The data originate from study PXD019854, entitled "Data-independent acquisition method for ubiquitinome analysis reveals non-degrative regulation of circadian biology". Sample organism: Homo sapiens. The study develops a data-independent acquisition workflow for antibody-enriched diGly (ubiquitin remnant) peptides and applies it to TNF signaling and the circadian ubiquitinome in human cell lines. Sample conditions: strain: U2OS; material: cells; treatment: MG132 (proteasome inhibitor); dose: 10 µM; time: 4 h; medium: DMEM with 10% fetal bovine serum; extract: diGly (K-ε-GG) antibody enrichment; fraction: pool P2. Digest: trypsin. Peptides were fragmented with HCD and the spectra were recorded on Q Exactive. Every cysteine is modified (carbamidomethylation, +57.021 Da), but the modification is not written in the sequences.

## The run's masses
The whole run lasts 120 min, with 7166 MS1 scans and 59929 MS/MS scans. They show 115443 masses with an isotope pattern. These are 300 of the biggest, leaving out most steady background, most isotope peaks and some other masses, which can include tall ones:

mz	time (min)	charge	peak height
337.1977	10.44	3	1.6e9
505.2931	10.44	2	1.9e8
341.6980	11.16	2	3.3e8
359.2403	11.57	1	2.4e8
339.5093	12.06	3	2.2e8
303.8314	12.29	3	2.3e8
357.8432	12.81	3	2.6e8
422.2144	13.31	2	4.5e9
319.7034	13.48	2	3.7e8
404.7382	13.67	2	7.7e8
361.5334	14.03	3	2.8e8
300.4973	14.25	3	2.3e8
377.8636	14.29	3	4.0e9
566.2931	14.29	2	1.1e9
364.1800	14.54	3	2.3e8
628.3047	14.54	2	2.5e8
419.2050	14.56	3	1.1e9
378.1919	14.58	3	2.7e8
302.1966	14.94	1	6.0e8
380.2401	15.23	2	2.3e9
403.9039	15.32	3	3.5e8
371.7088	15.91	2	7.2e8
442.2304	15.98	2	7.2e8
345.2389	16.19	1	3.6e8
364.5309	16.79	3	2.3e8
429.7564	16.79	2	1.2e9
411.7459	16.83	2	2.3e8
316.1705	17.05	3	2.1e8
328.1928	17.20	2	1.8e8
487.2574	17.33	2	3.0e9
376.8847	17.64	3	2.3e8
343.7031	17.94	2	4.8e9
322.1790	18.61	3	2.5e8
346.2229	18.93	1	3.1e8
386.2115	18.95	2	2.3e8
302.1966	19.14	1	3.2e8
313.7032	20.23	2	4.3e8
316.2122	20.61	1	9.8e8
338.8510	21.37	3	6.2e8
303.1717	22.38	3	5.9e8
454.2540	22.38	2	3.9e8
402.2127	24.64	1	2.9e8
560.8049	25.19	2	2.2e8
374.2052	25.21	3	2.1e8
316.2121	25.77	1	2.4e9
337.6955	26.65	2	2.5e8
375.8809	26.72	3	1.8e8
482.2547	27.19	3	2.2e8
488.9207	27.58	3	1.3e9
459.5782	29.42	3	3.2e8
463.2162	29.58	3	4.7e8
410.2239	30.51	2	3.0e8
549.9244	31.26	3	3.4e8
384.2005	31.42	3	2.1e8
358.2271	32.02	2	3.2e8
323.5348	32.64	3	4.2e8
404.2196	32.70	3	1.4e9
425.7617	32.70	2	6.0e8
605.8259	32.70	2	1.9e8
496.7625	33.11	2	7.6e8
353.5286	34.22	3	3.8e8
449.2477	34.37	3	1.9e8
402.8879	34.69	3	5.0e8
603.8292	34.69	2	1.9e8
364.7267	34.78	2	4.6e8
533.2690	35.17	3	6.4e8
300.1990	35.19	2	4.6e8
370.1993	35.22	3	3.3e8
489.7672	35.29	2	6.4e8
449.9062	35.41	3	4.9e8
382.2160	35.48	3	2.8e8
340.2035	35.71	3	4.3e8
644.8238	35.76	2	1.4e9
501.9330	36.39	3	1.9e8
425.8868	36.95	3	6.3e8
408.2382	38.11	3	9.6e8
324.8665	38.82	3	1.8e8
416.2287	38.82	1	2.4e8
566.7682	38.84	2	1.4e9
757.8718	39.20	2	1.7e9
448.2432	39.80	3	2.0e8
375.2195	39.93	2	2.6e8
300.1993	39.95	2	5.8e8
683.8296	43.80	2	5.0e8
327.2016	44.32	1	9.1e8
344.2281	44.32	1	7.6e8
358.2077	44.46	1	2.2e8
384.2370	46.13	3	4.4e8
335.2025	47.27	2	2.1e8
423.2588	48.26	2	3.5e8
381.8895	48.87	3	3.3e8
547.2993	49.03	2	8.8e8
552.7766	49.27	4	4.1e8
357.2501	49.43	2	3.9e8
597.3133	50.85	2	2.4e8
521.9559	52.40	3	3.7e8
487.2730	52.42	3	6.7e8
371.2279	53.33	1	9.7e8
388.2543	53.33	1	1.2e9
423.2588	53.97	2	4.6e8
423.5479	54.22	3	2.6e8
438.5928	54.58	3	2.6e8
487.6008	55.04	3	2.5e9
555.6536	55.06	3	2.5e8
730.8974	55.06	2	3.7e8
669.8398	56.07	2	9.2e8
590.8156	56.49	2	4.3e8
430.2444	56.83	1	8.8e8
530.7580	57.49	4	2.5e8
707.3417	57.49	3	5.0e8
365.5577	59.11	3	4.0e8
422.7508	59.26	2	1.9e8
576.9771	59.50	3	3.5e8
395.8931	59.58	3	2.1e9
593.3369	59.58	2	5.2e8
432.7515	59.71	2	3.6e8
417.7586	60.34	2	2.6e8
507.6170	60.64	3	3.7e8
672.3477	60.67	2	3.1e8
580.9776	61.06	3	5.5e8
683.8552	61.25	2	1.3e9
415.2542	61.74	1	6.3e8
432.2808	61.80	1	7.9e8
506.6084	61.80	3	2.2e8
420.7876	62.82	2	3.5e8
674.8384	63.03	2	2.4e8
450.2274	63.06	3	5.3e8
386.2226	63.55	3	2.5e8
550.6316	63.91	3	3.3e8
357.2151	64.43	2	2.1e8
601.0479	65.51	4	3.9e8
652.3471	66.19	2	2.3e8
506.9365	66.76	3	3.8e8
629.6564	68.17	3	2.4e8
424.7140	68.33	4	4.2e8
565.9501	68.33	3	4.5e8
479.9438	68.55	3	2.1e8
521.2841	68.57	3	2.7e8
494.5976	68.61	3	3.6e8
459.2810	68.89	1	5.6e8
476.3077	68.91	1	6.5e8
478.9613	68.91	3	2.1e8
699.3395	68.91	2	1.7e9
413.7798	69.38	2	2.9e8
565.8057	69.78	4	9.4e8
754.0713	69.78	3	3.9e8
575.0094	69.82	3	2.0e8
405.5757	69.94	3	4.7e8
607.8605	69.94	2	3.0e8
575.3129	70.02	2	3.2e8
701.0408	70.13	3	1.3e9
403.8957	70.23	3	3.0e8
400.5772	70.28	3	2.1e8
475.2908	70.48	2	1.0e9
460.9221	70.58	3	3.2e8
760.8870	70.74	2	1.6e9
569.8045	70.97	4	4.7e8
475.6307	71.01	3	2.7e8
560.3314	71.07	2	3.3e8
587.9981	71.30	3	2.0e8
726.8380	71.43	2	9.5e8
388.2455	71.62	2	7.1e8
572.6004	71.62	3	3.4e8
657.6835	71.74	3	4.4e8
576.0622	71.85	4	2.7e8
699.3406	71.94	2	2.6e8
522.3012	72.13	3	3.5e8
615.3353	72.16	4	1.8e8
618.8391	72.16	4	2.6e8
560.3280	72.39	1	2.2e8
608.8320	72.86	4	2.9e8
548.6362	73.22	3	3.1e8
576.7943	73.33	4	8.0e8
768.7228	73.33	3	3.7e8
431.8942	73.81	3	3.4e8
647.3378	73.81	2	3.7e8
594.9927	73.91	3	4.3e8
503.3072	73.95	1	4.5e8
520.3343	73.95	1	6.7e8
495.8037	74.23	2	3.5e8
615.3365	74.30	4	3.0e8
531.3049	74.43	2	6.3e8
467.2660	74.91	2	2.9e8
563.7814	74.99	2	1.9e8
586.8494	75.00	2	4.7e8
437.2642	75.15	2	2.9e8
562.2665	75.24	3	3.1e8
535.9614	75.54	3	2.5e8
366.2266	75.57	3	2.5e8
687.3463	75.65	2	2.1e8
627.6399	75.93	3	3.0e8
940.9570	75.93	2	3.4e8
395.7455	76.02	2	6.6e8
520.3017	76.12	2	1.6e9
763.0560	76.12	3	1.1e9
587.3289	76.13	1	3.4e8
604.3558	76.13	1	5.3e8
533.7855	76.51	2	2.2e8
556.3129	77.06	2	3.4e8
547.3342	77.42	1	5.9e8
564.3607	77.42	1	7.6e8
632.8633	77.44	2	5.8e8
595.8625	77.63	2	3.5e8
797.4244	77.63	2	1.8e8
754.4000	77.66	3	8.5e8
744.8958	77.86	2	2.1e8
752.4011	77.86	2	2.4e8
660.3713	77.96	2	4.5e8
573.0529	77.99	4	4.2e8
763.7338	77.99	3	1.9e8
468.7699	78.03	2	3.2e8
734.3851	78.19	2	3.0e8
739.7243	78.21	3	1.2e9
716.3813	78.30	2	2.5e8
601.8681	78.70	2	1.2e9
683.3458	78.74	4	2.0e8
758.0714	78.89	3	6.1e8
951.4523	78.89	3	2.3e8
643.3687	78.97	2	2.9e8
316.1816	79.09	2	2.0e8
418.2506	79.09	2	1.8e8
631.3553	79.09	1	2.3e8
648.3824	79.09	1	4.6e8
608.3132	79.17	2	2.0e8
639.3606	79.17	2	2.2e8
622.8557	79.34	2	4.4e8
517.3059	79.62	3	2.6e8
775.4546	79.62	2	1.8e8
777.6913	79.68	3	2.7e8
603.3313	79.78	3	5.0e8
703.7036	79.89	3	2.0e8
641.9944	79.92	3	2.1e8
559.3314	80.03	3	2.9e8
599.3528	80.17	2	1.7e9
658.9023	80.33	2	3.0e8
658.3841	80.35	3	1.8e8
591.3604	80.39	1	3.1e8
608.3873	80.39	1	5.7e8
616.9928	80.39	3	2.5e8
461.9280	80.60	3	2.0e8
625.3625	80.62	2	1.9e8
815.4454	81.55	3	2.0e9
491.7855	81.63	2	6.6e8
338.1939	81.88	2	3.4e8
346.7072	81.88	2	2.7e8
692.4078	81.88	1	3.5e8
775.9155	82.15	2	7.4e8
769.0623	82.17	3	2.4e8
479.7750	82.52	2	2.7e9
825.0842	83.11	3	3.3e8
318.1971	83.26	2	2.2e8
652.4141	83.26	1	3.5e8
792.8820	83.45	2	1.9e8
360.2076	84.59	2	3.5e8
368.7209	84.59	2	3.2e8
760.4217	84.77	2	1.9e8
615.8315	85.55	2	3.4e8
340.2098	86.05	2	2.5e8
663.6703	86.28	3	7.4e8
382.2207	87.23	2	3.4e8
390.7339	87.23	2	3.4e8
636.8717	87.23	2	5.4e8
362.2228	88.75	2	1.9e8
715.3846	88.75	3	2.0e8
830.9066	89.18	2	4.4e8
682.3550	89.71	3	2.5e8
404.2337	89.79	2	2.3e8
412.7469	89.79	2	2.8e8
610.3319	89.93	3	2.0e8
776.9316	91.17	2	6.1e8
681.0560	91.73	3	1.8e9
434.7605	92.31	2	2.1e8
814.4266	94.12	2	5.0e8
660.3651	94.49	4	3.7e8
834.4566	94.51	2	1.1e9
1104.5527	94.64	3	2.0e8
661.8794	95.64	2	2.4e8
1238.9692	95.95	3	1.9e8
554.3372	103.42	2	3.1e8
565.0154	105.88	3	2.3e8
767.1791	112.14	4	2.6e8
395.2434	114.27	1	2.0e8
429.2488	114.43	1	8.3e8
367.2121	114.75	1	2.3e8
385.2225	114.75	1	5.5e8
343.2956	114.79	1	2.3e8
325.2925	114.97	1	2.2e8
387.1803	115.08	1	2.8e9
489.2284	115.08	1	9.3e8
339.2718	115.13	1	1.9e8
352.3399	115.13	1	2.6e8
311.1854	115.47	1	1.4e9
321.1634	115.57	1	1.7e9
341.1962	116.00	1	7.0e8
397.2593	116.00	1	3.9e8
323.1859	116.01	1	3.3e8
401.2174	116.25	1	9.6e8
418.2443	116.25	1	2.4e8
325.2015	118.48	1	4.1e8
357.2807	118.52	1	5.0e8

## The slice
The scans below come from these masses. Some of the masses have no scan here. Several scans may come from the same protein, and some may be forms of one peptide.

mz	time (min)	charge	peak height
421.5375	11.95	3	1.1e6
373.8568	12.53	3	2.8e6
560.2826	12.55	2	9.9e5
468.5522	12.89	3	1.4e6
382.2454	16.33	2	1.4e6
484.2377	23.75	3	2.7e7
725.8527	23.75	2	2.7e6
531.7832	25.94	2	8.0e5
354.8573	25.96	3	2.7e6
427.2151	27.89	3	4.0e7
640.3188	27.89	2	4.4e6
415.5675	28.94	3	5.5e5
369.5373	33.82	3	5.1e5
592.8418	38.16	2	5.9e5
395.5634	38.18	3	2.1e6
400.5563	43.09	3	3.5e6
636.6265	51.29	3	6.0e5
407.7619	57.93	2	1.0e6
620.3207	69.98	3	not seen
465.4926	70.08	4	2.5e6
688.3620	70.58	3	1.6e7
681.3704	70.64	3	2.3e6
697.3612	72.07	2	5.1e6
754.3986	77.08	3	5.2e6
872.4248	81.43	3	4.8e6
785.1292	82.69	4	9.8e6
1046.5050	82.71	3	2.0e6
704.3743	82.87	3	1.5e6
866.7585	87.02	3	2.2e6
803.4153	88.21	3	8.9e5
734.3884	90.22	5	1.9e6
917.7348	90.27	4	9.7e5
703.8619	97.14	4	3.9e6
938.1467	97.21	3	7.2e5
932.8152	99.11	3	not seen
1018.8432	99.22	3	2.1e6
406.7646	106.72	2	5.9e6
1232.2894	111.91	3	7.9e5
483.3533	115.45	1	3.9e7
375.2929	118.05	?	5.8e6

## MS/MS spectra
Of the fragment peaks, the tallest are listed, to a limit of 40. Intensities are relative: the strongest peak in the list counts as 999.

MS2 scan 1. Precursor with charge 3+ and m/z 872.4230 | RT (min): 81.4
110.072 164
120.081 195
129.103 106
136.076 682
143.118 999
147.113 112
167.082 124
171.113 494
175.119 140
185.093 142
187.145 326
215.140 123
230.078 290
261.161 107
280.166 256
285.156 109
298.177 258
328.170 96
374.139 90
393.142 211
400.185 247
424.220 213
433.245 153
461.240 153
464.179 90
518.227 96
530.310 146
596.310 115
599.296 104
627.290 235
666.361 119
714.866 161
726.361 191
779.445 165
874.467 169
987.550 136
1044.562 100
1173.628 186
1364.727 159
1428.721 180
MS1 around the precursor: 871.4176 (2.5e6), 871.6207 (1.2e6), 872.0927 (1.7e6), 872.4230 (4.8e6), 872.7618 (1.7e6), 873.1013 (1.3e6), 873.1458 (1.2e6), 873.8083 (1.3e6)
Peak labels:
ion	m/z
y1	147.11
y4	424.22
y5	666.36
y6	779.45
y11	1428.72
y11++	714.87
b2	171.11
b3	285.16
b4	400.19
y1-H2O	129.10
y11-CH4SO	1364.73
a2	143.12
int. PS-H2O	167.08
int. PS	185.09
int. ND	230.08
int. PSL-H2O	280.17
int. PSL	298.18
int. PEM[Oxidation]	374.14
int. NDY	393.14
int. YPSL	461.24
imm. Y	136.08
Call: AVNDYPSLYYPEM[Oxidation]YILK[GG]GGYK at M+1 (85%) / something unlisted (15%)
Source protein: M-phase inducer phosphatase 2 (CDC25B, P30305)

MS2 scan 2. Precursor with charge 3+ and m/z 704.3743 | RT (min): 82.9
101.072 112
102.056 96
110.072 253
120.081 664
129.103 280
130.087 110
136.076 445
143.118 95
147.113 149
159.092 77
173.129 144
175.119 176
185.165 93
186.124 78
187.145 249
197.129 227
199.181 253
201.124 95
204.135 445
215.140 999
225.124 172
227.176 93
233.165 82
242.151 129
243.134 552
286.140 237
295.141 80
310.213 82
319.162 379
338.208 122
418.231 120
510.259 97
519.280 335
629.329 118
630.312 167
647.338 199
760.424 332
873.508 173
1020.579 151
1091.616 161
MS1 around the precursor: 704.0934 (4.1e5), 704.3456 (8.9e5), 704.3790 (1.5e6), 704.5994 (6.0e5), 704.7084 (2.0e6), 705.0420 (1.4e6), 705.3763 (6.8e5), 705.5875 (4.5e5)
Peak labels:
ion	m/z
y1	147.11
y2	204.14
y3	319.16
y4	418.23
y5	519.28
y6	647.34
y7	760.42
y8	873.51
y9	1020.58
y10	1091.62
b2	243.13
y1-H2O	129.10
y1-NH3	130.09
y2-H2O	186.12
y6-H2O	629.33
y6-NH3	630.31
b2-H2O	225.12
b3-H2O	338.21
b5-H2O	510.26
a1	102.06
a2	215.14
int. TV-CO	173.13
int. LI-CO	199.18
int. TV	201.12
int. LI	227.18
int. LQ	242.15
int. IGD	286.14
imm. Q	101.07
imm. F	120.08
imm. Y	136.08
Call: ELIGDYSK[GG]AFLLQTVDGK (99%)
Source protein: M-phase inducer phosphatase 2 (CDC25B, P30305)

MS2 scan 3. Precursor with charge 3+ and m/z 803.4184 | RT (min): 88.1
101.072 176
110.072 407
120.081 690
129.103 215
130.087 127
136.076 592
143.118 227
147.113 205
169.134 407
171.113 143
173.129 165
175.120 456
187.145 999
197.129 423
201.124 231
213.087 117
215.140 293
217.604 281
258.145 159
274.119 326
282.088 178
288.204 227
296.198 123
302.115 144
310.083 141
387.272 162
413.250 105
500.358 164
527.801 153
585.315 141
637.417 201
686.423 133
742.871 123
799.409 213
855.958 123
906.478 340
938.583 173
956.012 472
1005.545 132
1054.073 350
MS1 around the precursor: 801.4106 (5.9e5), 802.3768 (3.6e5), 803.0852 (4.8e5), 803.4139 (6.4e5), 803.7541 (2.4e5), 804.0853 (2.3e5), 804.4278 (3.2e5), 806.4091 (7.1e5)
Peak labels:
ion	m/z
y1	175.12
y8++	527.80
y9++	585.32
y12++	742.87
y13++	799.41
y14++	855.96
y15++	906.48
y16++	956.01
y17++	1005.55
y18++	1054.07
b2	302.12
a2	274.12
int. PVV	296.20
imm. H	110.07
imm. Y	136.08
Call: DWPVVTLIAEDDRHYNIPVR (99%)
Source protein: Ubiquitin thioesterase otulin (OTULIN, Q96BN8)

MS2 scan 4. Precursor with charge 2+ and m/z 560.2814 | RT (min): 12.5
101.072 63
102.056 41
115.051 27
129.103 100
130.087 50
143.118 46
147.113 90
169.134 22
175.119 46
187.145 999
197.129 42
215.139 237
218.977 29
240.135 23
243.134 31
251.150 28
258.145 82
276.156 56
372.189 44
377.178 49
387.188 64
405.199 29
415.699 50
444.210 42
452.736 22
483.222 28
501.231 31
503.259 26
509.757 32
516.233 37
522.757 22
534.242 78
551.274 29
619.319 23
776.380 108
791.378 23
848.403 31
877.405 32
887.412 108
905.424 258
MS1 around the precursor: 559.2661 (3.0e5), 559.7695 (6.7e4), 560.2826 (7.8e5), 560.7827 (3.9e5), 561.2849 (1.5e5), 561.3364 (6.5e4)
Peak labels:
ion	m/z
y1	147.11
y2	276.16
y3	405.20
y4	534.24
y5	776.38
y6	905.42
y7++	509.76
b2	215.14
y1-H2O	129.10
y1-NH3	130.09
y2-H2O	258.15
y3-H2O	387.19
y4-H2O	516.23
y6-H2O	887.41
y6-H2O++	444.21
b2-H2O	197.13
a2	187.15
parent-H2O++	551.27
int. LE	243.13
int. EK[GG]	372.19
int. EK[GG]E-H2O	483.22
int. EK[GG]E	501.23
imm. E	102.06
Call: TLEK[GG]EEEK (99%)
Source protein: M-phase inducer phosphatase 2 (CDC25B, P30305)

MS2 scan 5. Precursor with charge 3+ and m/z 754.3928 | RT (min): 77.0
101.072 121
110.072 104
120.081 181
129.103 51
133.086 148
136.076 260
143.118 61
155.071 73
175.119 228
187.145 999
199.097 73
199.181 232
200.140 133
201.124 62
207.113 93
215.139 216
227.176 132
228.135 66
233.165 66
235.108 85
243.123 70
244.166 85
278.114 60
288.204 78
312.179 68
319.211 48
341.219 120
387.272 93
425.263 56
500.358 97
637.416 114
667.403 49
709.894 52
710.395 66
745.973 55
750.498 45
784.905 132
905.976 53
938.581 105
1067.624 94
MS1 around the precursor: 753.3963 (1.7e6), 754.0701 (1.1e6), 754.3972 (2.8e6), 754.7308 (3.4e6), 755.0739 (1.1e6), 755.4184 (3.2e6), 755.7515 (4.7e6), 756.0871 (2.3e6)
Peak labels:
ion	m/z
y1	175.12
y2	312.18
y3	425.26
y4	667.40
b2	227.18
a2	199.18
imm. Q	101.07
imm. H	110.07
imm. F	120.08
imm. Y	136.08
Call: ILSFIQDQEEDYLK[GG]LHR (90%)
Source protein: Condensin-2 complex subunit G2 (NCAPG2, Q86XI2)

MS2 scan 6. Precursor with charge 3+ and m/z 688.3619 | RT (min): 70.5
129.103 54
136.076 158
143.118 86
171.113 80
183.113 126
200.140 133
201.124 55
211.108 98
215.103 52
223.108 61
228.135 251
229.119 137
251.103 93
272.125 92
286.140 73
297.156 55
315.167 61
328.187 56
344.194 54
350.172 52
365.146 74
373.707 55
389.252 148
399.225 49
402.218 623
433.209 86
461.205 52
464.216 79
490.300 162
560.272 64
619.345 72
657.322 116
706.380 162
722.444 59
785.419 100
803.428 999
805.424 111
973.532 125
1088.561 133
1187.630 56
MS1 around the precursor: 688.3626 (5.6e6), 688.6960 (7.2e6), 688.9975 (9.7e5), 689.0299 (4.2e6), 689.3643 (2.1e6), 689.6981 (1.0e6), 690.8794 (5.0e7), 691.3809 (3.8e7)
Peak labels:
ion	m/z
y2	389.25
y3	490.30
y4	619.35
y5	706.38
y6	803.43
y6++	402.22
y8	973.53
y9	1088.56
y10	1187.63
b2	228.14
b3	315.17
y1-H2O	129.10
y6-H2O	785.42
b2-NH3	211.11
b3-H2O	297.16
b4-NH3	461.21
b5-NH3	560.27
a2	200.14
int. VA-CO	143.12
int. VA	171.11
int. VE-CO	201.12
int. VD	215.10
int. SY-CO	223.11
int. VE	229.12
int. SY	251.10
int. VDG	272.13
int. AVD	286.14
int. VEV	328.19
int. TK[GG]	344.19
int. SYV	350.17
int. NSY	365.15
int. VEVA	399.23
int. NSYV	464.22
int. PSETK[GG]	657.32
imm. Y	136.08
Call: INSYVEVAVDGLPSETK[GG]K (98%)
Source protein: NEDD4-like E3 ubiquitin-protein ligase WWP2 (WWP2, O00308)

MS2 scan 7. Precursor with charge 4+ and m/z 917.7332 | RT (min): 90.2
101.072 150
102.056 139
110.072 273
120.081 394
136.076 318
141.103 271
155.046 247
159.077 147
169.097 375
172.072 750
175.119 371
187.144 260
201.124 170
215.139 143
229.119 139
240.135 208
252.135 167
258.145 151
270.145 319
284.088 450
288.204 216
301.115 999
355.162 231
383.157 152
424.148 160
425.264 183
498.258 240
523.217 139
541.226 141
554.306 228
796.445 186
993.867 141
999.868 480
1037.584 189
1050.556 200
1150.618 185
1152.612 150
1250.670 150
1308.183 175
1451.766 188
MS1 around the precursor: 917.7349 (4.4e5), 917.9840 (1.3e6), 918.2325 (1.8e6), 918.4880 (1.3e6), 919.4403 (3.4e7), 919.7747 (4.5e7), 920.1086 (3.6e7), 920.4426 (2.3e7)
Peak labels:
ion	m/z
y1	175.12
y2	288.20
y3	425.26
y4	554.31
y5	796.45
y7	1037.58
y8	1152.61
y11	1451.77
y17++	1050.56
y19++	1150.62
y21++	1250.67
y22++	1308.18
y26+++	999.87
b2	172.07
b3	301.12
b2-NH3	155.05
b3-NH3	284.09
b4-NH3	383.16
b6-NH3	541.23
int. PA-CO	141.10
int. SA	159.08
int. PA	169.10
int. TL-CO	187.14
int. SL	201.12
int. TL	215.14
int. EV	229.12
int. VSA-H2O	240.14
int. PAT-H2O	252.14
int. VSA	258.15
int. PAT	270.15
int. PATLD	498.26
imm. Q	101.07
imm. E	102.06
imm. H	110.07
Call: GNEVSALPATLDSLSIHQLAAQGELDQLK[GG]EHLR (90%)
Source protein: DNA-binding protein RFXANK (RFXANK, O14593)

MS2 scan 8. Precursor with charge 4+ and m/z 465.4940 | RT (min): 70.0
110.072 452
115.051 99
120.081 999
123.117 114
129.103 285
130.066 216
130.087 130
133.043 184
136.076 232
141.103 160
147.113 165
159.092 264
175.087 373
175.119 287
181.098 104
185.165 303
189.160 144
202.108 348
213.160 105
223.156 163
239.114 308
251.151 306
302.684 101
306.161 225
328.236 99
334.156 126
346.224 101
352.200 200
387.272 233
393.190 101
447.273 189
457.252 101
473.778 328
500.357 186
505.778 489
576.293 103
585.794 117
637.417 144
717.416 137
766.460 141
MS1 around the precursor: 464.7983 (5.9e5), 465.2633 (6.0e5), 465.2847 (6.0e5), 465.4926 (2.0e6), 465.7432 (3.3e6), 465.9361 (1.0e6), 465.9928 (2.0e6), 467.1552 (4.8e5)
Peak labels:
ion	m/z
y1	175.12
y3	387.27
y4	500.36
y5	637.42
y6	766.46
y7++	457.25
y8++	505.78
y9++	585.79
b2	334.16
b3	576.29
y8-CH4SO++	473.78
a2	306.16
int. LV-CO	185.17
int. LV	213.16
int. HI-CO	223.16
int. HI	251.15
imm. H	110.07
imm. F	120.08
imm. C(cam)	133.04
imm. W	159.09
Call: FWK[GG]ICPM[Oxidation]EHILVR (99%)
Source protein: Condensin-2 complex subunit G2 (NCAPG2, Q86XI2)

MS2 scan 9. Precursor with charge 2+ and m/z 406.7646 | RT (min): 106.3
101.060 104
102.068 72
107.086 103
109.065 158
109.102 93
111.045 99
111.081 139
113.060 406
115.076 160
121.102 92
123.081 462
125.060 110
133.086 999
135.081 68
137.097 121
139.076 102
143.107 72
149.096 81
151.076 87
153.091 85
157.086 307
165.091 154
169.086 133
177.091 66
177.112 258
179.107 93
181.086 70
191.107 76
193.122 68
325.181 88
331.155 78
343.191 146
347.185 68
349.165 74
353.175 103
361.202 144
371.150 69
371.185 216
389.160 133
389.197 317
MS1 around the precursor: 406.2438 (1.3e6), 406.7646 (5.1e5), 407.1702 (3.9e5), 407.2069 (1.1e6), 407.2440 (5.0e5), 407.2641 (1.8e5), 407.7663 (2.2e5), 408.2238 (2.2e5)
Peak labels: nothing assigned
Call: no reliable match

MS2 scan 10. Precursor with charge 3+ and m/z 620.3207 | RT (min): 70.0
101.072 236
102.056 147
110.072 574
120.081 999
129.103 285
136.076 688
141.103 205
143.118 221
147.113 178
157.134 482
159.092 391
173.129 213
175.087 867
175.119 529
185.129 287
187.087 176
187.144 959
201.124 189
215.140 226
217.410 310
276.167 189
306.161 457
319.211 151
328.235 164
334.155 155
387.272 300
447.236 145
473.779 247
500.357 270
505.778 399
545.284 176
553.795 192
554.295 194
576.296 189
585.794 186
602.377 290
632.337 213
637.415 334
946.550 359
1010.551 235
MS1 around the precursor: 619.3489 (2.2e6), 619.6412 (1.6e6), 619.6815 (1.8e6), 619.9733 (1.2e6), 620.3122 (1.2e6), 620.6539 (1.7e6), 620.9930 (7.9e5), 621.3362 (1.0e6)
The same neutral mass as scan 8, in a different charge state and at about the same time. The peaks in common include scan 8's b2, b3, y1, y3, y4, y5, y8++ and y9++.
Peak labels:
ion	m/z
y1	175.12
y3	387.27
y4	500.36
y5	637.42
y5++	319.21
y8	1010.55
y8++	505.78
y9++	585.79
b2	334.16
b3	576.30
y8-CH4SO	946.55
y8-CH4SO++	473.78
y9-CH4SO++	553.80
a2	306.16
imm. E	102.06
imm. H	110.07
imm. F	120.08
imm. W	159.09
y9-CH4SO++ isotope	554.30
Call: FWK[GG]ICPM[Oxidation]EHILVR (99%)
Source protein: Condensin-2 complex subunit G2 (NCAPG2, Q86XI2)

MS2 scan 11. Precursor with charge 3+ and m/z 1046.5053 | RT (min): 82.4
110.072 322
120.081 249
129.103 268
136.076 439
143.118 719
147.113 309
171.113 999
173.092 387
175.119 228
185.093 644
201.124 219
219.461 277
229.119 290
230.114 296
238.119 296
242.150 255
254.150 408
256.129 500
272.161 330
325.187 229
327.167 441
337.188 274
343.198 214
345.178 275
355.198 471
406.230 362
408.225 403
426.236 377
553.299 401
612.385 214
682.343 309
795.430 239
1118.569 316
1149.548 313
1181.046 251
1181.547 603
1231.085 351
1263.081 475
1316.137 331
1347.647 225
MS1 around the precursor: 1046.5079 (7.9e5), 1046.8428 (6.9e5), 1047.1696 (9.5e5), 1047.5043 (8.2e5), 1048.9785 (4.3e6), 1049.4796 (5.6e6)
Peak labels:
ion	m/z
y1	147.11
y4	406.23
y5	553.30
y6	682.34
y7	795.43
y9	1118.57
y20++	1181.05
b2	171.11
b3	272.16
y1-H2O	129.10
b3-H2O	254.15
b4-H2O	355.20
b5-H2O	426.24
a2	143.12
int. AT	173.09
int. ID-CO	201.12
int. ID	229.12
int. TAG	230.11
int. AGL	242.15
int. TAGL	343.20
int. ATTA	345.18
imm. H	110.07
imm. F	120.08
imm. Y	136.08
y20++ isotope	1181.55
Call: VATTAGLYGSNLM[Oxidation]EHTEIDHWLEFSATK (90%)
Source protein: Bifunctional glutamate/proline--tRNA ligase (EPRS1, P07814)

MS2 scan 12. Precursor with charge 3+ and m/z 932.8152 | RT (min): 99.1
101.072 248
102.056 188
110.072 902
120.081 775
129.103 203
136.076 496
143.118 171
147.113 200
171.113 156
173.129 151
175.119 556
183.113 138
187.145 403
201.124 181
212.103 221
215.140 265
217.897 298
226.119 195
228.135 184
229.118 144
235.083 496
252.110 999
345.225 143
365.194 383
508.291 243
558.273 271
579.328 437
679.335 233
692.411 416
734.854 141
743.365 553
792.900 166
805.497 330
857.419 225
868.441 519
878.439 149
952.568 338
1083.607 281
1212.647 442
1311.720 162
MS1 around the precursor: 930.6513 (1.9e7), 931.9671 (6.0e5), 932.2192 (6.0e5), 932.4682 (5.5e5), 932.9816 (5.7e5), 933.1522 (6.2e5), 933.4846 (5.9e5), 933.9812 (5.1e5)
Peak labels:
ion	m/z
y1	175.12
y3	345.23
y4	508.29
y5	579.33
y6	692.41
y7	805.50
y8	952.57
y9	1083.61
y10	1212.65
y11	1311.72
b2	252.11
b3	365.19
b11++	558.27
b13++	679.34
b14++	743.37
b15++	792.90
b16++	857.42
b2-NH3	235.08
b14-NH3++	734.85
int. GL-CO	143.12
int. GL	171.11
int. VE-CO	201.12
int. LN	228.14
int. VE	229.12
imm. Q	101.07
imm. E	102.06
imm. H	110.07
imm. F	120.08
imm. Y	136.08
Call: NHLNQVGHTGGLEQVEMFLLAYAVR (99%)
Source protein: Ubiquitin thioesterase otulin (OTULIN, Q96BN8)

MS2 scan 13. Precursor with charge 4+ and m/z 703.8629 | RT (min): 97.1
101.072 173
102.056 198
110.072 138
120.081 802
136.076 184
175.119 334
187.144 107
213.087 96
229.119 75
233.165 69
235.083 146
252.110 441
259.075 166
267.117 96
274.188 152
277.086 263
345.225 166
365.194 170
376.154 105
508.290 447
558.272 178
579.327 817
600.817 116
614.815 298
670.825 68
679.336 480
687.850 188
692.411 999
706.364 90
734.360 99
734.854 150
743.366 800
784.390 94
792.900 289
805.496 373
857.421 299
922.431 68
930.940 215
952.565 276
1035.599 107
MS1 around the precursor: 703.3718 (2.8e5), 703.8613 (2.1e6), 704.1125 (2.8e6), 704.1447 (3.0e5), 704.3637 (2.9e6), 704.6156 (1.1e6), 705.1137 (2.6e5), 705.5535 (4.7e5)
Relative to scan 12, this peptide measures about 16.00 Da heavier. The peaks in common include that scan's b16++, y1, y3, y4, y5, y6, y7 and y8.
Peak labels:
ion	m/z
y1	175.12
y2	274.19
y3	345.23
y4	508.29
y5	579.33
y6	692.41
y7	805.50
y8	952.57
b2	252.11
b3	365.19
b6	706.36
b11++	558.27
b12++	614.82
b13++	679.34
b14++	743.37
b15++	792.90
b16++	857.42
b17++	930.94
y9-CH4SO	1035.60
b2-NH3	235.08
b13-NH3++	670.83
b14-H2O++	734.36
b14-NH3++	734.85
b15-NH3++	784.39
b17-NH3++	922.43
int. VE	229.12
int. EM[Oxidation]-H2O	259.08
int. EM[Oxidation]	277.09
int. VEM[Oxidation]	376.15
imm. Q	101.07
imm. E	102.06
imm. H	110.07
imm. F	120.08
imm. Y	136.08
Call: NHLNQVGHTGGLEQVEM[Oxidation]FLLAYAVR (99%)
Source protein: Ubiquitin thioesterase otulin (OTULIN, Q96BN8)

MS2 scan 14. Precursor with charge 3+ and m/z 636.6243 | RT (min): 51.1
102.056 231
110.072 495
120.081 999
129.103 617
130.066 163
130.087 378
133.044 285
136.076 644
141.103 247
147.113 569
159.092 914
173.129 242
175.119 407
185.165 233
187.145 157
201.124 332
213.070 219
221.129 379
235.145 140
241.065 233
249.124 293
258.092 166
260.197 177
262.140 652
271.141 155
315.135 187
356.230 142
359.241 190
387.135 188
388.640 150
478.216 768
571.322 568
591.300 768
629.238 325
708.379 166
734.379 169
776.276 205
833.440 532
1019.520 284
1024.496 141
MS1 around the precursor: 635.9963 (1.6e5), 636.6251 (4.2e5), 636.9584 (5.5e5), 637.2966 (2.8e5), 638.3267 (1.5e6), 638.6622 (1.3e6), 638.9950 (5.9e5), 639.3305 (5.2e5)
Peak labels:
ion	m/z
y1	147.11
y2	262.14
y4	478.22
y5	591.30
y6	833.44
y7	1019.52
b2	258.09
b3	387.14
b6	629.24
b7	776.28
y1-H2O	129.10
y1-NH3	130.09
a1	133.04
int. IS-CO	173.13
int. IS	201.12
int. K[GG]I	356.23
imm. E	102.06
imm. W	159.09
Call: CPEQGGM[Oxidation]IWK[GG]ISEDK (99%)
Source protein: C1GALT1-specific chaperone 1 (C1GALT1C1, Q96EU7)

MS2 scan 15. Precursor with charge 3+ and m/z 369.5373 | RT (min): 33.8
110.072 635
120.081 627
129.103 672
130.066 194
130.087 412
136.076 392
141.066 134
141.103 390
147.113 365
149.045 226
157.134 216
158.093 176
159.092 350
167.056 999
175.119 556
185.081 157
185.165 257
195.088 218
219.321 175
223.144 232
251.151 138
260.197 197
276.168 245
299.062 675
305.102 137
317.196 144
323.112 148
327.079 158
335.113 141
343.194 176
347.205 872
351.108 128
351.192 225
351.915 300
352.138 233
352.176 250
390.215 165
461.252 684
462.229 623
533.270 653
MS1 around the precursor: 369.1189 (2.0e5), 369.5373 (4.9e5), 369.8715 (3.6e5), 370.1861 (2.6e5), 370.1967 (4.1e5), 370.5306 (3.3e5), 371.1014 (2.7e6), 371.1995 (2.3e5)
Peak labels:
ion	m/z
y1	175.12
y2	276.17
y3	347.21
y4	462.23
y5	533.27
b2	390.22
b3	461.25
y1-NH3	158.09
imm. F	120.08
Call: K[GG]FAIADATR (99%)
Source protein: Interferon-induced helicase C domain-containing protein 1 (IFIH1, Q9BYX4)

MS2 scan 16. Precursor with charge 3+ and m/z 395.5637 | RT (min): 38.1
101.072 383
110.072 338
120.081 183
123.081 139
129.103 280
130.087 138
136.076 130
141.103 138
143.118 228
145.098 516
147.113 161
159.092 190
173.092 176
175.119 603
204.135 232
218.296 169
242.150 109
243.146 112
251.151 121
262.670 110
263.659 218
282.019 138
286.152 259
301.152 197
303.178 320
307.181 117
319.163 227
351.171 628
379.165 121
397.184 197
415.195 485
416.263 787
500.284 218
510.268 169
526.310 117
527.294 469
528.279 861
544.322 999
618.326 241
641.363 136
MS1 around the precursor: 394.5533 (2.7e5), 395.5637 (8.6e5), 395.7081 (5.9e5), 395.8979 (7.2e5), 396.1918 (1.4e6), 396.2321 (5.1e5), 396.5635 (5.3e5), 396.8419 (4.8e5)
Peak labels:
ion	m/z
y1	175.12
y2	303.18
y3	416.26
y4	544.32
b3	415.20
b4	528.28
b5	641.36
y2-NH3	286.15
y4-H2O	526.31
y4-NH3	527.29
b3-H2O	397.18
b4-H2O	510.27
a4	500.28
int. IQ	242.15
imm. Q	101.07
Call: K[GG]GDIIQLQR (99%)
Source protein: Bifunctional glutamate/proline--tRNA ligase (EPRS1, P07814)

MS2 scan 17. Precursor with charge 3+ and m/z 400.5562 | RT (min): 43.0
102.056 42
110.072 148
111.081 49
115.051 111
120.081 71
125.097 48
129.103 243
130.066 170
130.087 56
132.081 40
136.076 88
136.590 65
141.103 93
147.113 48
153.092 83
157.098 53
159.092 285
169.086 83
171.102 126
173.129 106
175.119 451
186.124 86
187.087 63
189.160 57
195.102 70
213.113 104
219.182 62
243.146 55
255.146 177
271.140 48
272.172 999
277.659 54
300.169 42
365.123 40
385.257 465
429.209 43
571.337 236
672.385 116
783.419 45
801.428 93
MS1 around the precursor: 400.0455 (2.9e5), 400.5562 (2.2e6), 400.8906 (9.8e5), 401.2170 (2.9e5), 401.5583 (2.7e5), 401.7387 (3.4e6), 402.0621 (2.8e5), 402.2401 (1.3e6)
Peak labels:
ion	m/z
y1	175.12
y2	272.17
y2++	136.59
y3	385.26
y4	571.34
y5	672.39
y6	801.43
b2	157.10
y2-NH3	255.15
y4-NH3++	277.66
y6-H2O	783.42
a2	129.10
int. GK[GG]	300.17
int. GK[GG]E	429.21
imm. E	102.06
imm. W	159.09
Call: VGK[GG]ETWLPR (99%)
Source protein: NEDD4-like E3 ubiquitin-protein ligase WWP2 (WWP2, O00308)

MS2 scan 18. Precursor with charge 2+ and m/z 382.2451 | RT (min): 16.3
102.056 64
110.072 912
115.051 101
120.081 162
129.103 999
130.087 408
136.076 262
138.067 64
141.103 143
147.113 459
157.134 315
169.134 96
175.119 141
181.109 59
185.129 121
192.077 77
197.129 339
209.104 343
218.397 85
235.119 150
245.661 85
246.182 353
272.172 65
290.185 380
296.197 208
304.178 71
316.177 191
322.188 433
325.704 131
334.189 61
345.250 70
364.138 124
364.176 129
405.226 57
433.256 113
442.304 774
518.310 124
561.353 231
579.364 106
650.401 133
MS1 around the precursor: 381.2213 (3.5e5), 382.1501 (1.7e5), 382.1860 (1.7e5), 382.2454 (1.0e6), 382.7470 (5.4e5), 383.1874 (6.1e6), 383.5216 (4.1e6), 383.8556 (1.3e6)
Peak labels:
ion	m/z
y1	147.11
y2	246.18
y3	345.25
y4	442.30
y5	579.36
y5++	290.19
y6	650.40
y6++	325.70
b2	185.13
b3	322.19
b5	518.31
y1-H2O	129.10
y1-NH3	130.09
b3-H2O	304.18
a2	157.13
int. PV-CO	169.13
int. AH-CO	181.11
int. PV	197.13
int. AH	209.10
int. HP	235.12
int. PVV	296.20
int. HPV	334.19
int. AHPV	405.23
int. HPVV	433.26
imm. H	110.07
Call: IAHPVVK (99%)
Source protein: Protein FAM76A (FAM76A, Q8TAV0)

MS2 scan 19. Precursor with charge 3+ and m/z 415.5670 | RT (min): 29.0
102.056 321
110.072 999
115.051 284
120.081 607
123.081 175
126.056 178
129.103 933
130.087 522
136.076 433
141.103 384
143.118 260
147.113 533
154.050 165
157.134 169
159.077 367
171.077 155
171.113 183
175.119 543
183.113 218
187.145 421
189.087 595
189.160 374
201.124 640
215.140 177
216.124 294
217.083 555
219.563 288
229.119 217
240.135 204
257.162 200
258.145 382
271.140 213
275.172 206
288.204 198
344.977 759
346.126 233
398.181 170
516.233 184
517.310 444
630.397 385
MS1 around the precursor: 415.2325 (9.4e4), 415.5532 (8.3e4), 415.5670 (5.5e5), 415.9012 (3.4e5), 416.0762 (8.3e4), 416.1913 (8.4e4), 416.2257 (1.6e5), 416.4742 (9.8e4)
Peak labels:
ion	m/z
y1	147.11
y2	275.17
y3	517.31
y4	630.40
b2	217.08
b3	346.13
b5	516.23
y1-H2O	129.10
y1-NH3	130.09
y2-H2O	257.16
y2-NH3	258.15
a2	189.09
imm. E	102.06
Call: SEEVAVLK[GG]QK (99%)
Source protein: Cyclin-H (CCNH, P51946)

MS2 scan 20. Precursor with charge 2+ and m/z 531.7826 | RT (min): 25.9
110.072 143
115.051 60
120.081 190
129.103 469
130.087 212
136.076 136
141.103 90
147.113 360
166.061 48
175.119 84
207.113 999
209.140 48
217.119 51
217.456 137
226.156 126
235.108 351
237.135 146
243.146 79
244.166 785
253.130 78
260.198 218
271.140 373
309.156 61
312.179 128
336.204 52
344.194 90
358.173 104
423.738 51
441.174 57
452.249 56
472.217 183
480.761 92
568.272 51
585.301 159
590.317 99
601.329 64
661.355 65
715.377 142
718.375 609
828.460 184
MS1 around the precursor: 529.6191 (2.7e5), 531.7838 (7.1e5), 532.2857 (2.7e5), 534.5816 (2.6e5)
Peak labels:
ion	m/z
y1	147.11
y2	244.17
y4	601.33
y5	715.38
y6	828.46
b2	235.11
y1-H2O	129.10
y1-NH3	130.09
y2-H2O	226.16
a2	207.11
int. K[GG]D	358.17
int. NK[GG]D	472.22
int. LNK[GG]D	585.30
imm. F	120.08
Call: SFLNK[GG]DPK (99%)
Source protein: Protein kinase C iota type (PRKCI, P41743)

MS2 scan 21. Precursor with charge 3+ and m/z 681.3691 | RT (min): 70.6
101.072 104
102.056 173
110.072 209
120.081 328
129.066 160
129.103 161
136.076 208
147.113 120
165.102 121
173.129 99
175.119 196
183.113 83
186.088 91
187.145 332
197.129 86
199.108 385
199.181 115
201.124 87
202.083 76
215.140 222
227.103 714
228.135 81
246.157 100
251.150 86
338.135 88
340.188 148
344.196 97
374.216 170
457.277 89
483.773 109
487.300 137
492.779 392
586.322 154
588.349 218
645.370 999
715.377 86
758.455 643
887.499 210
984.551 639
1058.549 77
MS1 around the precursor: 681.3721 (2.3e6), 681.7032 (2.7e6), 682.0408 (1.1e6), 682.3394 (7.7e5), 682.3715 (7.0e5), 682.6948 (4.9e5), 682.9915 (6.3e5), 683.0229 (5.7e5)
Peak labels:
ion	m/z
y1	175.12
y2	246.16
y3	374.22
y4	487.30
y5	588.35
y6	645.37
y7	758.46
y8	887.50
y9	984.55
y9++	492.78
b2	129.07
b3	186.09
b7	715.38
b10	1058.55
y9-H2O++	483.77
a2	101.07
int. SL-CO	173.13
int. SL-H2O	183.11
int. TL-CO	187.15
int. TL-H2O	197.13
int. EP-CO	199.11
int. SL	201.12
int. GGS	202.08
int. TL	215.14
int. EP	227.10
int. LEP	340.19
int. K[GG]T	344.20
int. LK[GG]T	457.28
int. K[GG]TLE	586.32
imm. E	102.06
Call: AGGSSLK[GG]TLEPELGTLQAR (99%)
Source protein: Interleukin-11 (IL11, P20809)

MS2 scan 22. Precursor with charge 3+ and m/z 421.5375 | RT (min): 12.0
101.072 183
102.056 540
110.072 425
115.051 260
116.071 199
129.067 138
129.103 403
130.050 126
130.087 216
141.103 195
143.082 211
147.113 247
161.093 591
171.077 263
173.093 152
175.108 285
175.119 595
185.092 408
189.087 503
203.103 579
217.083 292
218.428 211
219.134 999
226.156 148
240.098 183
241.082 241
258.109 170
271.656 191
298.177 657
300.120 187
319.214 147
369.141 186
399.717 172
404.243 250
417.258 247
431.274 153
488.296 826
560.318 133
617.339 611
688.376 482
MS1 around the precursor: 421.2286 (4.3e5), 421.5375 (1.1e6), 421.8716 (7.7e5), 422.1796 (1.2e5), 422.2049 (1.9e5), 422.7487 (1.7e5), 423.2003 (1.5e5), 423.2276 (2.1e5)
Peak labels:
ion	m/z
y1	175.12
y2	417.26
y3	488.30
y4	617.34
y5	688.38
b2	189.09
y6-H2O++	399.72
b2-H2O	171.08
b3-H2O	300.12
a2	161.09
imm. Q	101.07
imm. E	102.06
Call: TSEEQAEAK[GG]R (99%)
Source protein: Geranylgeranyl transferase type-2 subunit alpha (RABGGTA, Q92696)

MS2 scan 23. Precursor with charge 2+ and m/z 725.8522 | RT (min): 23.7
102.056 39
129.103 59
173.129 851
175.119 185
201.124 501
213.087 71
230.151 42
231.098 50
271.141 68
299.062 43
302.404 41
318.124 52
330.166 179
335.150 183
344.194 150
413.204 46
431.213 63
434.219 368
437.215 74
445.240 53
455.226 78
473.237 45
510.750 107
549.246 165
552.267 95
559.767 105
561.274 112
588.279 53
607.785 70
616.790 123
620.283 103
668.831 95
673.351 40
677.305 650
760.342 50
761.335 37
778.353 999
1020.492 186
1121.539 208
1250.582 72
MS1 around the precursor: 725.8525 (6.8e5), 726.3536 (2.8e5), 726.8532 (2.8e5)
Peak labels:
ion	m/z
y1	175.12
y2	335.15
y3	434.22
y4	549.25
y5	620.28
y6	677.31
y7	778.35
y8	1020.49
y8++	510.75
y9	1121.54
y9++	561.27
y10	1250.58
b2	201.12
b3	330.17
b4	431.21
b5	673.35
y2-NH3	318.12
y7-H2O	760.34
y9-H2O++	552.27
y10-H2O++	616.79
b4-H2O	413.20
a2	173.13
int. ET-H2O	213.09
int. ET	231.10
int. TK[GG]	344.19
int. TK[GG]T	445.24
int. ETK[GG]-H2O	455.23
int. ETK[GG]	473.24
imm. E	102.06
Call: SLETK[GG]TGADVCR (99%)
Source protein: Condensin-2 complex subunit G2 (NCAPG2, Q86XI2)

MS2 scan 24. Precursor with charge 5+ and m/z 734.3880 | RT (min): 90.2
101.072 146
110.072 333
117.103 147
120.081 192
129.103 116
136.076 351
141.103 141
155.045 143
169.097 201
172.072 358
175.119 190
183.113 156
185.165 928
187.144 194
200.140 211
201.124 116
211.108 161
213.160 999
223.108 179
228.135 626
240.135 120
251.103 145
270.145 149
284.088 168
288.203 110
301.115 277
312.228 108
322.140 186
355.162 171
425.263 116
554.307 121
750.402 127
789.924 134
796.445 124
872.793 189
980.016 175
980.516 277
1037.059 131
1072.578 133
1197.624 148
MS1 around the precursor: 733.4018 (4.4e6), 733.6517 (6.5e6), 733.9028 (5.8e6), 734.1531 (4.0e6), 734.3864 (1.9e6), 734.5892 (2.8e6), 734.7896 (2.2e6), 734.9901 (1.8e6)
The same neutral mass as scan 7, in a different charge state and at about the same time. The peaks in common include that scan's b2, b3, y1, y2, y3, y4 and y5.
Peak labels:
ion	m/z
y1	175.12
y2	288.20
y3	425.26
y4	554.31
y5	796.45
b2	172.07
b3	301.12
b2-NH3	155.05
b3-NH3	284.09
int. PAT	270.15
imm. Q	101.07
imm. H	110.07
Call: GNEVSALPATLDSLSIHQLAAQGELDQLK[GG]EHLR (60%) / something unlisted (40%)
Source protein: DNA-binding protein RFXANK (RFXANK, O14593), if the peptide is right

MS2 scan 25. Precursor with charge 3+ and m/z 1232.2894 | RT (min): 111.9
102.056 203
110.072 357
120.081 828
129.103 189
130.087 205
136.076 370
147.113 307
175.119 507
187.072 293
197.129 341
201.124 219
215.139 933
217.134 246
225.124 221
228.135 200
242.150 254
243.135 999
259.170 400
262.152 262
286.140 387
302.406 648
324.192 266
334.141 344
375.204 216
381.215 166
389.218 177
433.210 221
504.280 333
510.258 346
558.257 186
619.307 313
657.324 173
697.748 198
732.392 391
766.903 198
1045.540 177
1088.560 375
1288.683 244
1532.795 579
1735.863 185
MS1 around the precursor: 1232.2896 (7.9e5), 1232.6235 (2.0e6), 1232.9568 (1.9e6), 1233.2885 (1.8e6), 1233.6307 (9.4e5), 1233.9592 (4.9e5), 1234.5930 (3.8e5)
Peak labels:
ion	m/z
y1	175.12
y2	262.15
y4	504.28
y5	619.31
y6	732.39
y9	1088.56
y11	1288.68
y13	1532.80
y13++	766.90
b2	243.14
b2-H2O	225.12
b3-H2O	324.19
b4-H2O	381.22
b5-H2O	510.26
b6-H2O	657.32
b9-H2O	1045.54
a1	102.06
a2	215.14
int. GE	187.07
int. SL	201.12
int. VQ	228.14
int. LQ	242.15
int. VGE	286.14
int. GEF	334.14
int. QFV	375.20
int. FLQ	389.22
int. VGEF	433.21
int. DK[GG]EA	558.26
imm. F	120.08
Call: ELVGEFLQFVQLDK[GG]EASDPFSLNELLDELSR (90%)
Source protein: Condensin-2 complex subunit G2 (NCAPG2, Q86XI2)

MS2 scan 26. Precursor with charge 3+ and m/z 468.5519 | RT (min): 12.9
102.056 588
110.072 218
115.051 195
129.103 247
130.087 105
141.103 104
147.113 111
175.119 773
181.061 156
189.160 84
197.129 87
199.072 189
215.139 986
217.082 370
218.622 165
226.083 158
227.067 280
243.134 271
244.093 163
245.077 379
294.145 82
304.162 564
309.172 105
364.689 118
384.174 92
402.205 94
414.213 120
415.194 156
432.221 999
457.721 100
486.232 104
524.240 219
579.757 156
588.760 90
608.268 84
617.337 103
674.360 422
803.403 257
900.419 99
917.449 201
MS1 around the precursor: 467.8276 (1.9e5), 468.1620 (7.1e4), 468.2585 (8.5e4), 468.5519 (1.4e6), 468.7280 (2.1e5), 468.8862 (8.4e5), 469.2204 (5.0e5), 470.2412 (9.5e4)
Peak labels:
ion	m/z
y1	175.12
y2	304.16
y3	432.22
y4	674.36
y5	803.40
y5++	402.21
y6	917.45
b2	243.13
y3-H2O	414.21
y3-NH3	415.19
y6-NH3	900.42
a2	215.14
int. ED-CO	217.08
int. EN-H2O	226.08
int. ED-H2O	227.07
int. EN	244.09
int. ED	245.08
int. NEK[GG]	486.23
imm. E	102.06
Call: LEDENEK[GG]QER (99%)
Source protein: Adenylate cyclase type 1 (ADCY1, Q08828)

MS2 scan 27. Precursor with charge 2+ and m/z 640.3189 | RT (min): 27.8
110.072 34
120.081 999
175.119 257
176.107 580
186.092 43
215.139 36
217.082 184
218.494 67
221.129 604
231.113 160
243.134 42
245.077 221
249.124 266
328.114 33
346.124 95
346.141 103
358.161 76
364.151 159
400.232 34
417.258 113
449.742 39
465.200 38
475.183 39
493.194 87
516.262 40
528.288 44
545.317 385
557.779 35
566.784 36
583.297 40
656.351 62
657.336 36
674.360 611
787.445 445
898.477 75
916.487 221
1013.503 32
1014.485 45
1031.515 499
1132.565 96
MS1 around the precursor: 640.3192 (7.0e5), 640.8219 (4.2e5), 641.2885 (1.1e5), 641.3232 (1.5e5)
Peak labels:
ion	m/z
y1	175.12
y2	417.26
y3	545.32
y4	674.36
y5	787.45
y6	916.49
y7	1031.52
y7++	516.26
y8	1132.57
y8++	566.78
b2	249.12
b3	364.15
b4	493.19
y2-NH3	400.23
y3-NH3	528.29
y4-H2O	656.35
y4-NH3	657.34
y6-H2O	898.48
y6-H2O++	449.74
y7-H2O	1013.50
y7-NH3	1014.49
y8-H2O++	557.78
b2-H2O	231.11
b3-H2O	346.14
b4-H2O	475.18
a2	221.13
a4	465.20
int. EL-CO	215.14
int. TD	217.08
int. EL	243.13
int. DE	245.08
int. TDE-H2O	328.11
int. TDE	346.12
int. DEL	358.16
imm. F	120.08
Call: FTDELEQK[GG]R (99%)
Source protein: tRNA selenocysteine 1-associated protein 1 (TRNAU1AP, Q9NX07)

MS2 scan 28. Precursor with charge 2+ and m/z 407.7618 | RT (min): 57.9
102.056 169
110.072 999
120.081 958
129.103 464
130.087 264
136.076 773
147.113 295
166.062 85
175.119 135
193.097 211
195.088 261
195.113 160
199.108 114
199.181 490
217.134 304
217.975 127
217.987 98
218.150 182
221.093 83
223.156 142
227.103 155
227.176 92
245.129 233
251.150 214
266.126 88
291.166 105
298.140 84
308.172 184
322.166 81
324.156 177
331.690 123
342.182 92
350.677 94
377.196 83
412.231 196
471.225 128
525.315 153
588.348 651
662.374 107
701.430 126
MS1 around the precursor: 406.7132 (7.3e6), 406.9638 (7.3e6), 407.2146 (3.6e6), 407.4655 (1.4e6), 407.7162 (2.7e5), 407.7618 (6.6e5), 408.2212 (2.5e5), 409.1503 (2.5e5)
Peak labels:
ion	m/z
y1	175.12
y5	588.35
y6	701.43
b2	227.18
a2	199.18
Call: LLSVNIR (30%) / LLKGIDR (5%) / IIGGQKAK (5%) / something unlisted (60%)
Source protein: Bifunctional glutamate/proline--tRNA ligase (EPRS1, P07814), if the peptide is right
Probably co-isolated: FPPEASGYLHIGHAK, charge 4, m/z 406.71; its peaks: y1 147.11, y2 218.15, b2 245.13, b3 342.18, y4 412.23, b4 471.23, y5 525.32, y6 662.37

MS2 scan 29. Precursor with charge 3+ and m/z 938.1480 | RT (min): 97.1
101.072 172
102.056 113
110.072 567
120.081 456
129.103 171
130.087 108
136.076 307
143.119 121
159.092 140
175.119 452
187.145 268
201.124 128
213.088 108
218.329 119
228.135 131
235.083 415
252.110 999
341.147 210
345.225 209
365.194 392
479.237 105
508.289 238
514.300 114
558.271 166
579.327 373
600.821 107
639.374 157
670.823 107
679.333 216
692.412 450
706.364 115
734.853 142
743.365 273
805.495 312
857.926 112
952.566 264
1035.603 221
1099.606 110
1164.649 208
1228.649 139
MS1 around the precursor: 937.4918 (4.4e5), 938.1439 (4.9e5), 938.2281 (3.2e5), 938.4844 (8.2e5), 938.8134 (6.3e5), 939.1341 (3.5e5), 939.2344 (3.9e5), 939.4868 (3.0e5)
Same neutral mass as scan 13, in a different charge state and at about the same time. Recurring here: that scan's b14++, y1, y3, y4, y5, y6, y7 and y8.
Peak labels:
ion	m/z
y1	175.12
y3	345.23
y4	508.29
y5	579.33
y6	692.41
y7	805.50
y8	952.57
y9	1099.61
y10	1228.65
b2	252.11
b3	365.19
b4	479.24
b6	706.36
b11++	558.27
b13++	679.33
b14++	743.37
y9-CH4SO	1035.60
y10-CH4SO	1164.65
b2-NH3	235.08
b13-NH3++	670.82
b14-NH3++	734.85
int. LN	228.14
imm. Q	101.07
imm. E	102.06
imm. H	110.07
imm. F	120.08
imm. Y	136.08
Call: NHLNQVGHTGGLEQVEM[Oxidation]FLLAYAVR (99%)
Source protein: Ubiquitin thioesterase otulin (OTULIN, Q96BN8)

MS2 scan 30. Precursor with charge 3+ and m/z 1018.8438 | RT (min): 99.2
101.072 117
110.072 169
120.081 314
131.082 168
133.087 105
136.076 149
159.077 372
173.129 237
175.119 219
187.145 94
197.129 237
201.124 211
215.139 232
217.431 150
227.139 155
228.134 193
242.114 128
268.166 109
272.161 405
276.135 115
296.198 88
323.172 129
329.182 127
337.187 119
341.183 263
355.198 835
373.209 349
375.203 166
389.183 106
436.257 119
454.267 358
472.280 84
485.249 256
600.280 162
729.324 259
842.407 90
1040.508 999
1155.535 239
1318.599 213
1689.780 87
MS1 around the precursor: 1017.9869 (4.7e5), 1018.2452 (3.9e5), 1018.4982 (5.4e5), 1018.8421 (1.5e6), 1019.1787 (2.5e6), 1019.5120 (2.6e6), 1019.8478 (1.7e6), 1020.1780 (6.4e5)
Peak labels:
ion	m/z
y1	175.12
y3	485.25
y4	600.28
y5	729.32
y6	842.41
y8	1040.51
y9	1155.54
y10	1318.60
y12	1689.78
b2	159.08
b3	272.16
b4	373.21
b5	472.28
b4-H2O	355.20
b5-H2O	454.27
a2	131.08
int. TV-CO	173.13
int. LT-CO	187.15
int. LT-H2O	197.13
int. TV	201.12
int. LT	215.14
int. VQ	228.13
int. QF	276.14
int. TVQ	329.18
int. VQF	375.20
imm. Q	101.07
imm. F	120.08
imm. Y	136.08
Call: SALTVQFVTGTFIEK[GG]YDPTIEDFYR (99%)
Source protein: Ras-related protein Rap-2a (RAP2A, P10114) (or a close relative)

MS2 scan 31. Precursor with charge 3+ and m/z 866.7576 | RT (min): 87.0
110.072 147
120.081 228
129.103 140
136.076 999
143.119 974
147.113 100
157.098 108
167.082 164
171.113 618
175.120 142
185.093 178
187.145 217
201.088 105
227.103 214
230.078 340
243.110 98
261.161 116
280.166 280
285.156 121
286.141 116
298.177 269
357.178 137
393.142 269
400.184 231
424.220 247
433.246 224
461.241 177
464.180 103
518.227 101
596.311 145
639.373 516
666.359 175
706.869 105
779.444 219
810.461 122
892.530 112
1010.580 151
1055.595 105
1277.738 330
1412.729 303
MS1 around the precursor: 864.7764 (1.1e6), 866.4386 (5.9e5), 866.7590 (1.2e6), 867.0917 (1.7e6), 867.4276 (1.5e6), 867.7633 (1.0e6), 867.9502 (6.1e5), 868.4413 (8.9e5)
Peak labels:
ion	m/z
y1	147.11
y4	424.22
y5	666.36
y6	779.44
y7	892.53
y8	1055.60
y11	1412.73
y11++	706.87
b2	171.11
b3	285.16
b4	400.18
y1-H2O	129.10
a2	143.12
int. PS-CO	157.10
int. PS-H2O	167.08
int. PS	185.09
int. PE	227.10
int. ND	230.08
int. PSL-H2O	280.17
int. PSL	298.18
int. NDY	393.14
int. YPSL	461.24
imm. Y	136.08
Call: AVNDYPSLYYPEMYILK[GG]GGYK (98%)
Source protein: M-phase inducer phosphatase 2 (CDC25B, P30305)

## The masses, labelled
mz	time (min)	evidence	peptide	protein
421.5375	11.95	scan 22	TSEEQAEAK[GG]R	RABGGTA
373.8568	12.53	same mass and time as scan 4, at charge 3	TLEK[GG]EEEK	CDC25B
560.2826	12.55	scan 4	TLEK[GG]EEEK	CDC25B
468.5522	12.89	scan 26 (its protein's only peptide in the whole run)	LEDENEK[GG]QER	ADCY1 (rests on one peptide)
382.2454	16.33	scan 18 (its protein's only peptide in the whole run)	IAHPVVK	FAM76A (rests on one peptide)
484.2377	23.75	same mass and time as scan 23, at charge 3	SLETK[GG]TGADVCR	NCAPG2
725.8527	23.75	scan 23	SLETK[GG]TGADVCR	NCAPG2
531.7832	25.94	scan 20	SFLNK[GG]DPK	PRKCI
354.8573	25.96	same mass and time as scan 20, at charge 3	SFLNK[GG]DPK	PRKCI
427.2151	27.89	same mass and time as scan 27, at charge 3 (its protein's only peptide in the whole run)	FTDELEQK[GG]R	TRNAU1AP (rests on one peptide)
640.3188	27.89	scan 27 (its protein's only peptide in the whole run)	FTDELEQK[GG]R	TRNAU1AP (rests on one peptide)
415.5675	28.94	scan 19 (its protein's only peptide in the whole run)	SEEVAVLK[GG]QK	CCNH (rests on one peptide)
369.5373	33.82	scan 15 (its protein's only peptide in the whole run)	K[GG]FAIADATR	IFIH1 (rests on one peptide)
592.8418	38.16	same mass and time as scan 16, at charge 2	K[GG]GDIIQLQR	EPRS1
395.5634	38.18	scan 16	K[GG]GDIIQLQR	EPRS1
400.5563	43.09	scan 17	VGK[GG]ETWLPR	WWP2
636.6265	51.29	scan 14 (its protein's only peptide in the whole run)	CPEQGGM[Oxidation]IWK[GG]ISEDK	C1GALT1C1 (rests on one peptide)
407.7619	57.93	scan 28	LLSVNIR (only a guess)	EPRS1, if the peptide is right
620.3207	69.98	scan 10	FWK[GG]ICPM[Oxidation]EHILVR	NCAPG2
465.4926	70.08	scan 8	FWK[GG]ICPM[Oxidation]EHILVR	NCAPG2
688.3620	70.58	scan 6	INSYVEVAVDGLPSETK[GG]K	WWP2
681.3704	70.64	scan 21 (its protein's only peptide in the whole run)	AGGSSLK[GG]TLEPELGTLQAR	IL11 (rests on one peptide)
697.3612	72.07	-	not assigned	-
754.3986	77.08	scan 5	ILSFIQDQEEDYLK[GG]LHR	NCAPG2
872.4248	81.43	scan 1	AVNDYPSLYYPEM[Oxidation]YILK[GG]GGYK at M+1	CDC25B
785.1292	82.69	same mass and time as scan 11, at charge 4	VATTAGLYGSNLM[Oxidation]EHTEIDHWLEFSATK	EPRS1
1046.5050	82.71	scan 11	VATTAGLYGSNLM[Oxidation]EHTEIDHWLEFSATK	EPRS1
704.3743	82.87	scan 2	ELIGDYSK[GG]AFLLQTVDGK	CDC25B
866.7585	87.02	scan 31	AVNDYPSLYYPEMYILK[GG]GGYK	CDC25B
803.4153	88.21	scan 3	DWPVVTLIAEDDRHYNIPVR	OTULIN
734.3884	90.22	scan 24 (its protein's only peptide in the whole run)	GNEVSALPATLDSLSIHQLAAQGELDQLK[GG]EHLR (uncertain)	RFXANK, if the peptide is right (rests on one peptide)
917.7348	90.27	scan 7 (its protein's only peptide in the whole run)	GNEVSALPATLDSLSIHQLAAQGELDQLK[GG]EHLR	RFXANK (rests on one peptide)
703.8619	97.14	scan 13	NHLNQVGHTGGLEQVEM[Oxidation]FLLAYAVR	OTULIN
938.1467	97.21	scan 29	NHLNQVGHTGGLEQVEM[Oxidation]FLLAYAVR	OTULIN
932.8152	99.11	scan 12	NHLNQVGHTGGLEQVEMFLLAYAVR	OTULIN
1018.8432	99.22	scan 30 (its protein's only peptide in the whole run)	SALTVQFVTGTFIEK[GG]YDPTIEDFYR	RAP2A (or a close relative) (rests on one peptide)
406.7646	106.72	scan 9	not assigned	-
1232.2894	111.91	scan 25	ELVGEFLQFVQLDK[GG]EASDPFSLNELLDELSR	NCAPG2
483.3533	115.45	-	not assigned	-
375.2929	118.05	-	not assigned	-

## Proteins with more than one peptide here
- Scans 1, 2, 4 and 31: 3 peptides of M-phase inducer phosphatase 2 (CDC25B, P30305). These scans cover residues 300-307, 391-408 and 507-527 of its 580 residues.
- Scans 3, 12, 13 and 29: 2 peptides of Ubiquitin thioesterase otulin (OTULIN, Q96BN8). These scans cover residues 275-299 and 326-345 of its 352 residues.
- Scans 5, 8, 10, 23 and 25: 4 peptides of Condensin-2 complex subunit G2 (NCAPG2, Q86XI2). These scans cover residues 14-44, 174-185, 494-506 and 858-874 of its 1143 residues.
- Scans 6 and 17: 2 peptides of NEDD4-like E3 ubiquitin-protein ligase WWP2 (WWP2, O00308). These scans cover residues 38-55 and 826-834 of its 870 residues.
- Scans 11 and 16: 2 peptides of Bifunctional glutamate/proline--tRNA ligase (EPRS1, P07814). These scans cover residues 61-88 and 666-674 of its 1512 residues. Scan 28 may belong here too.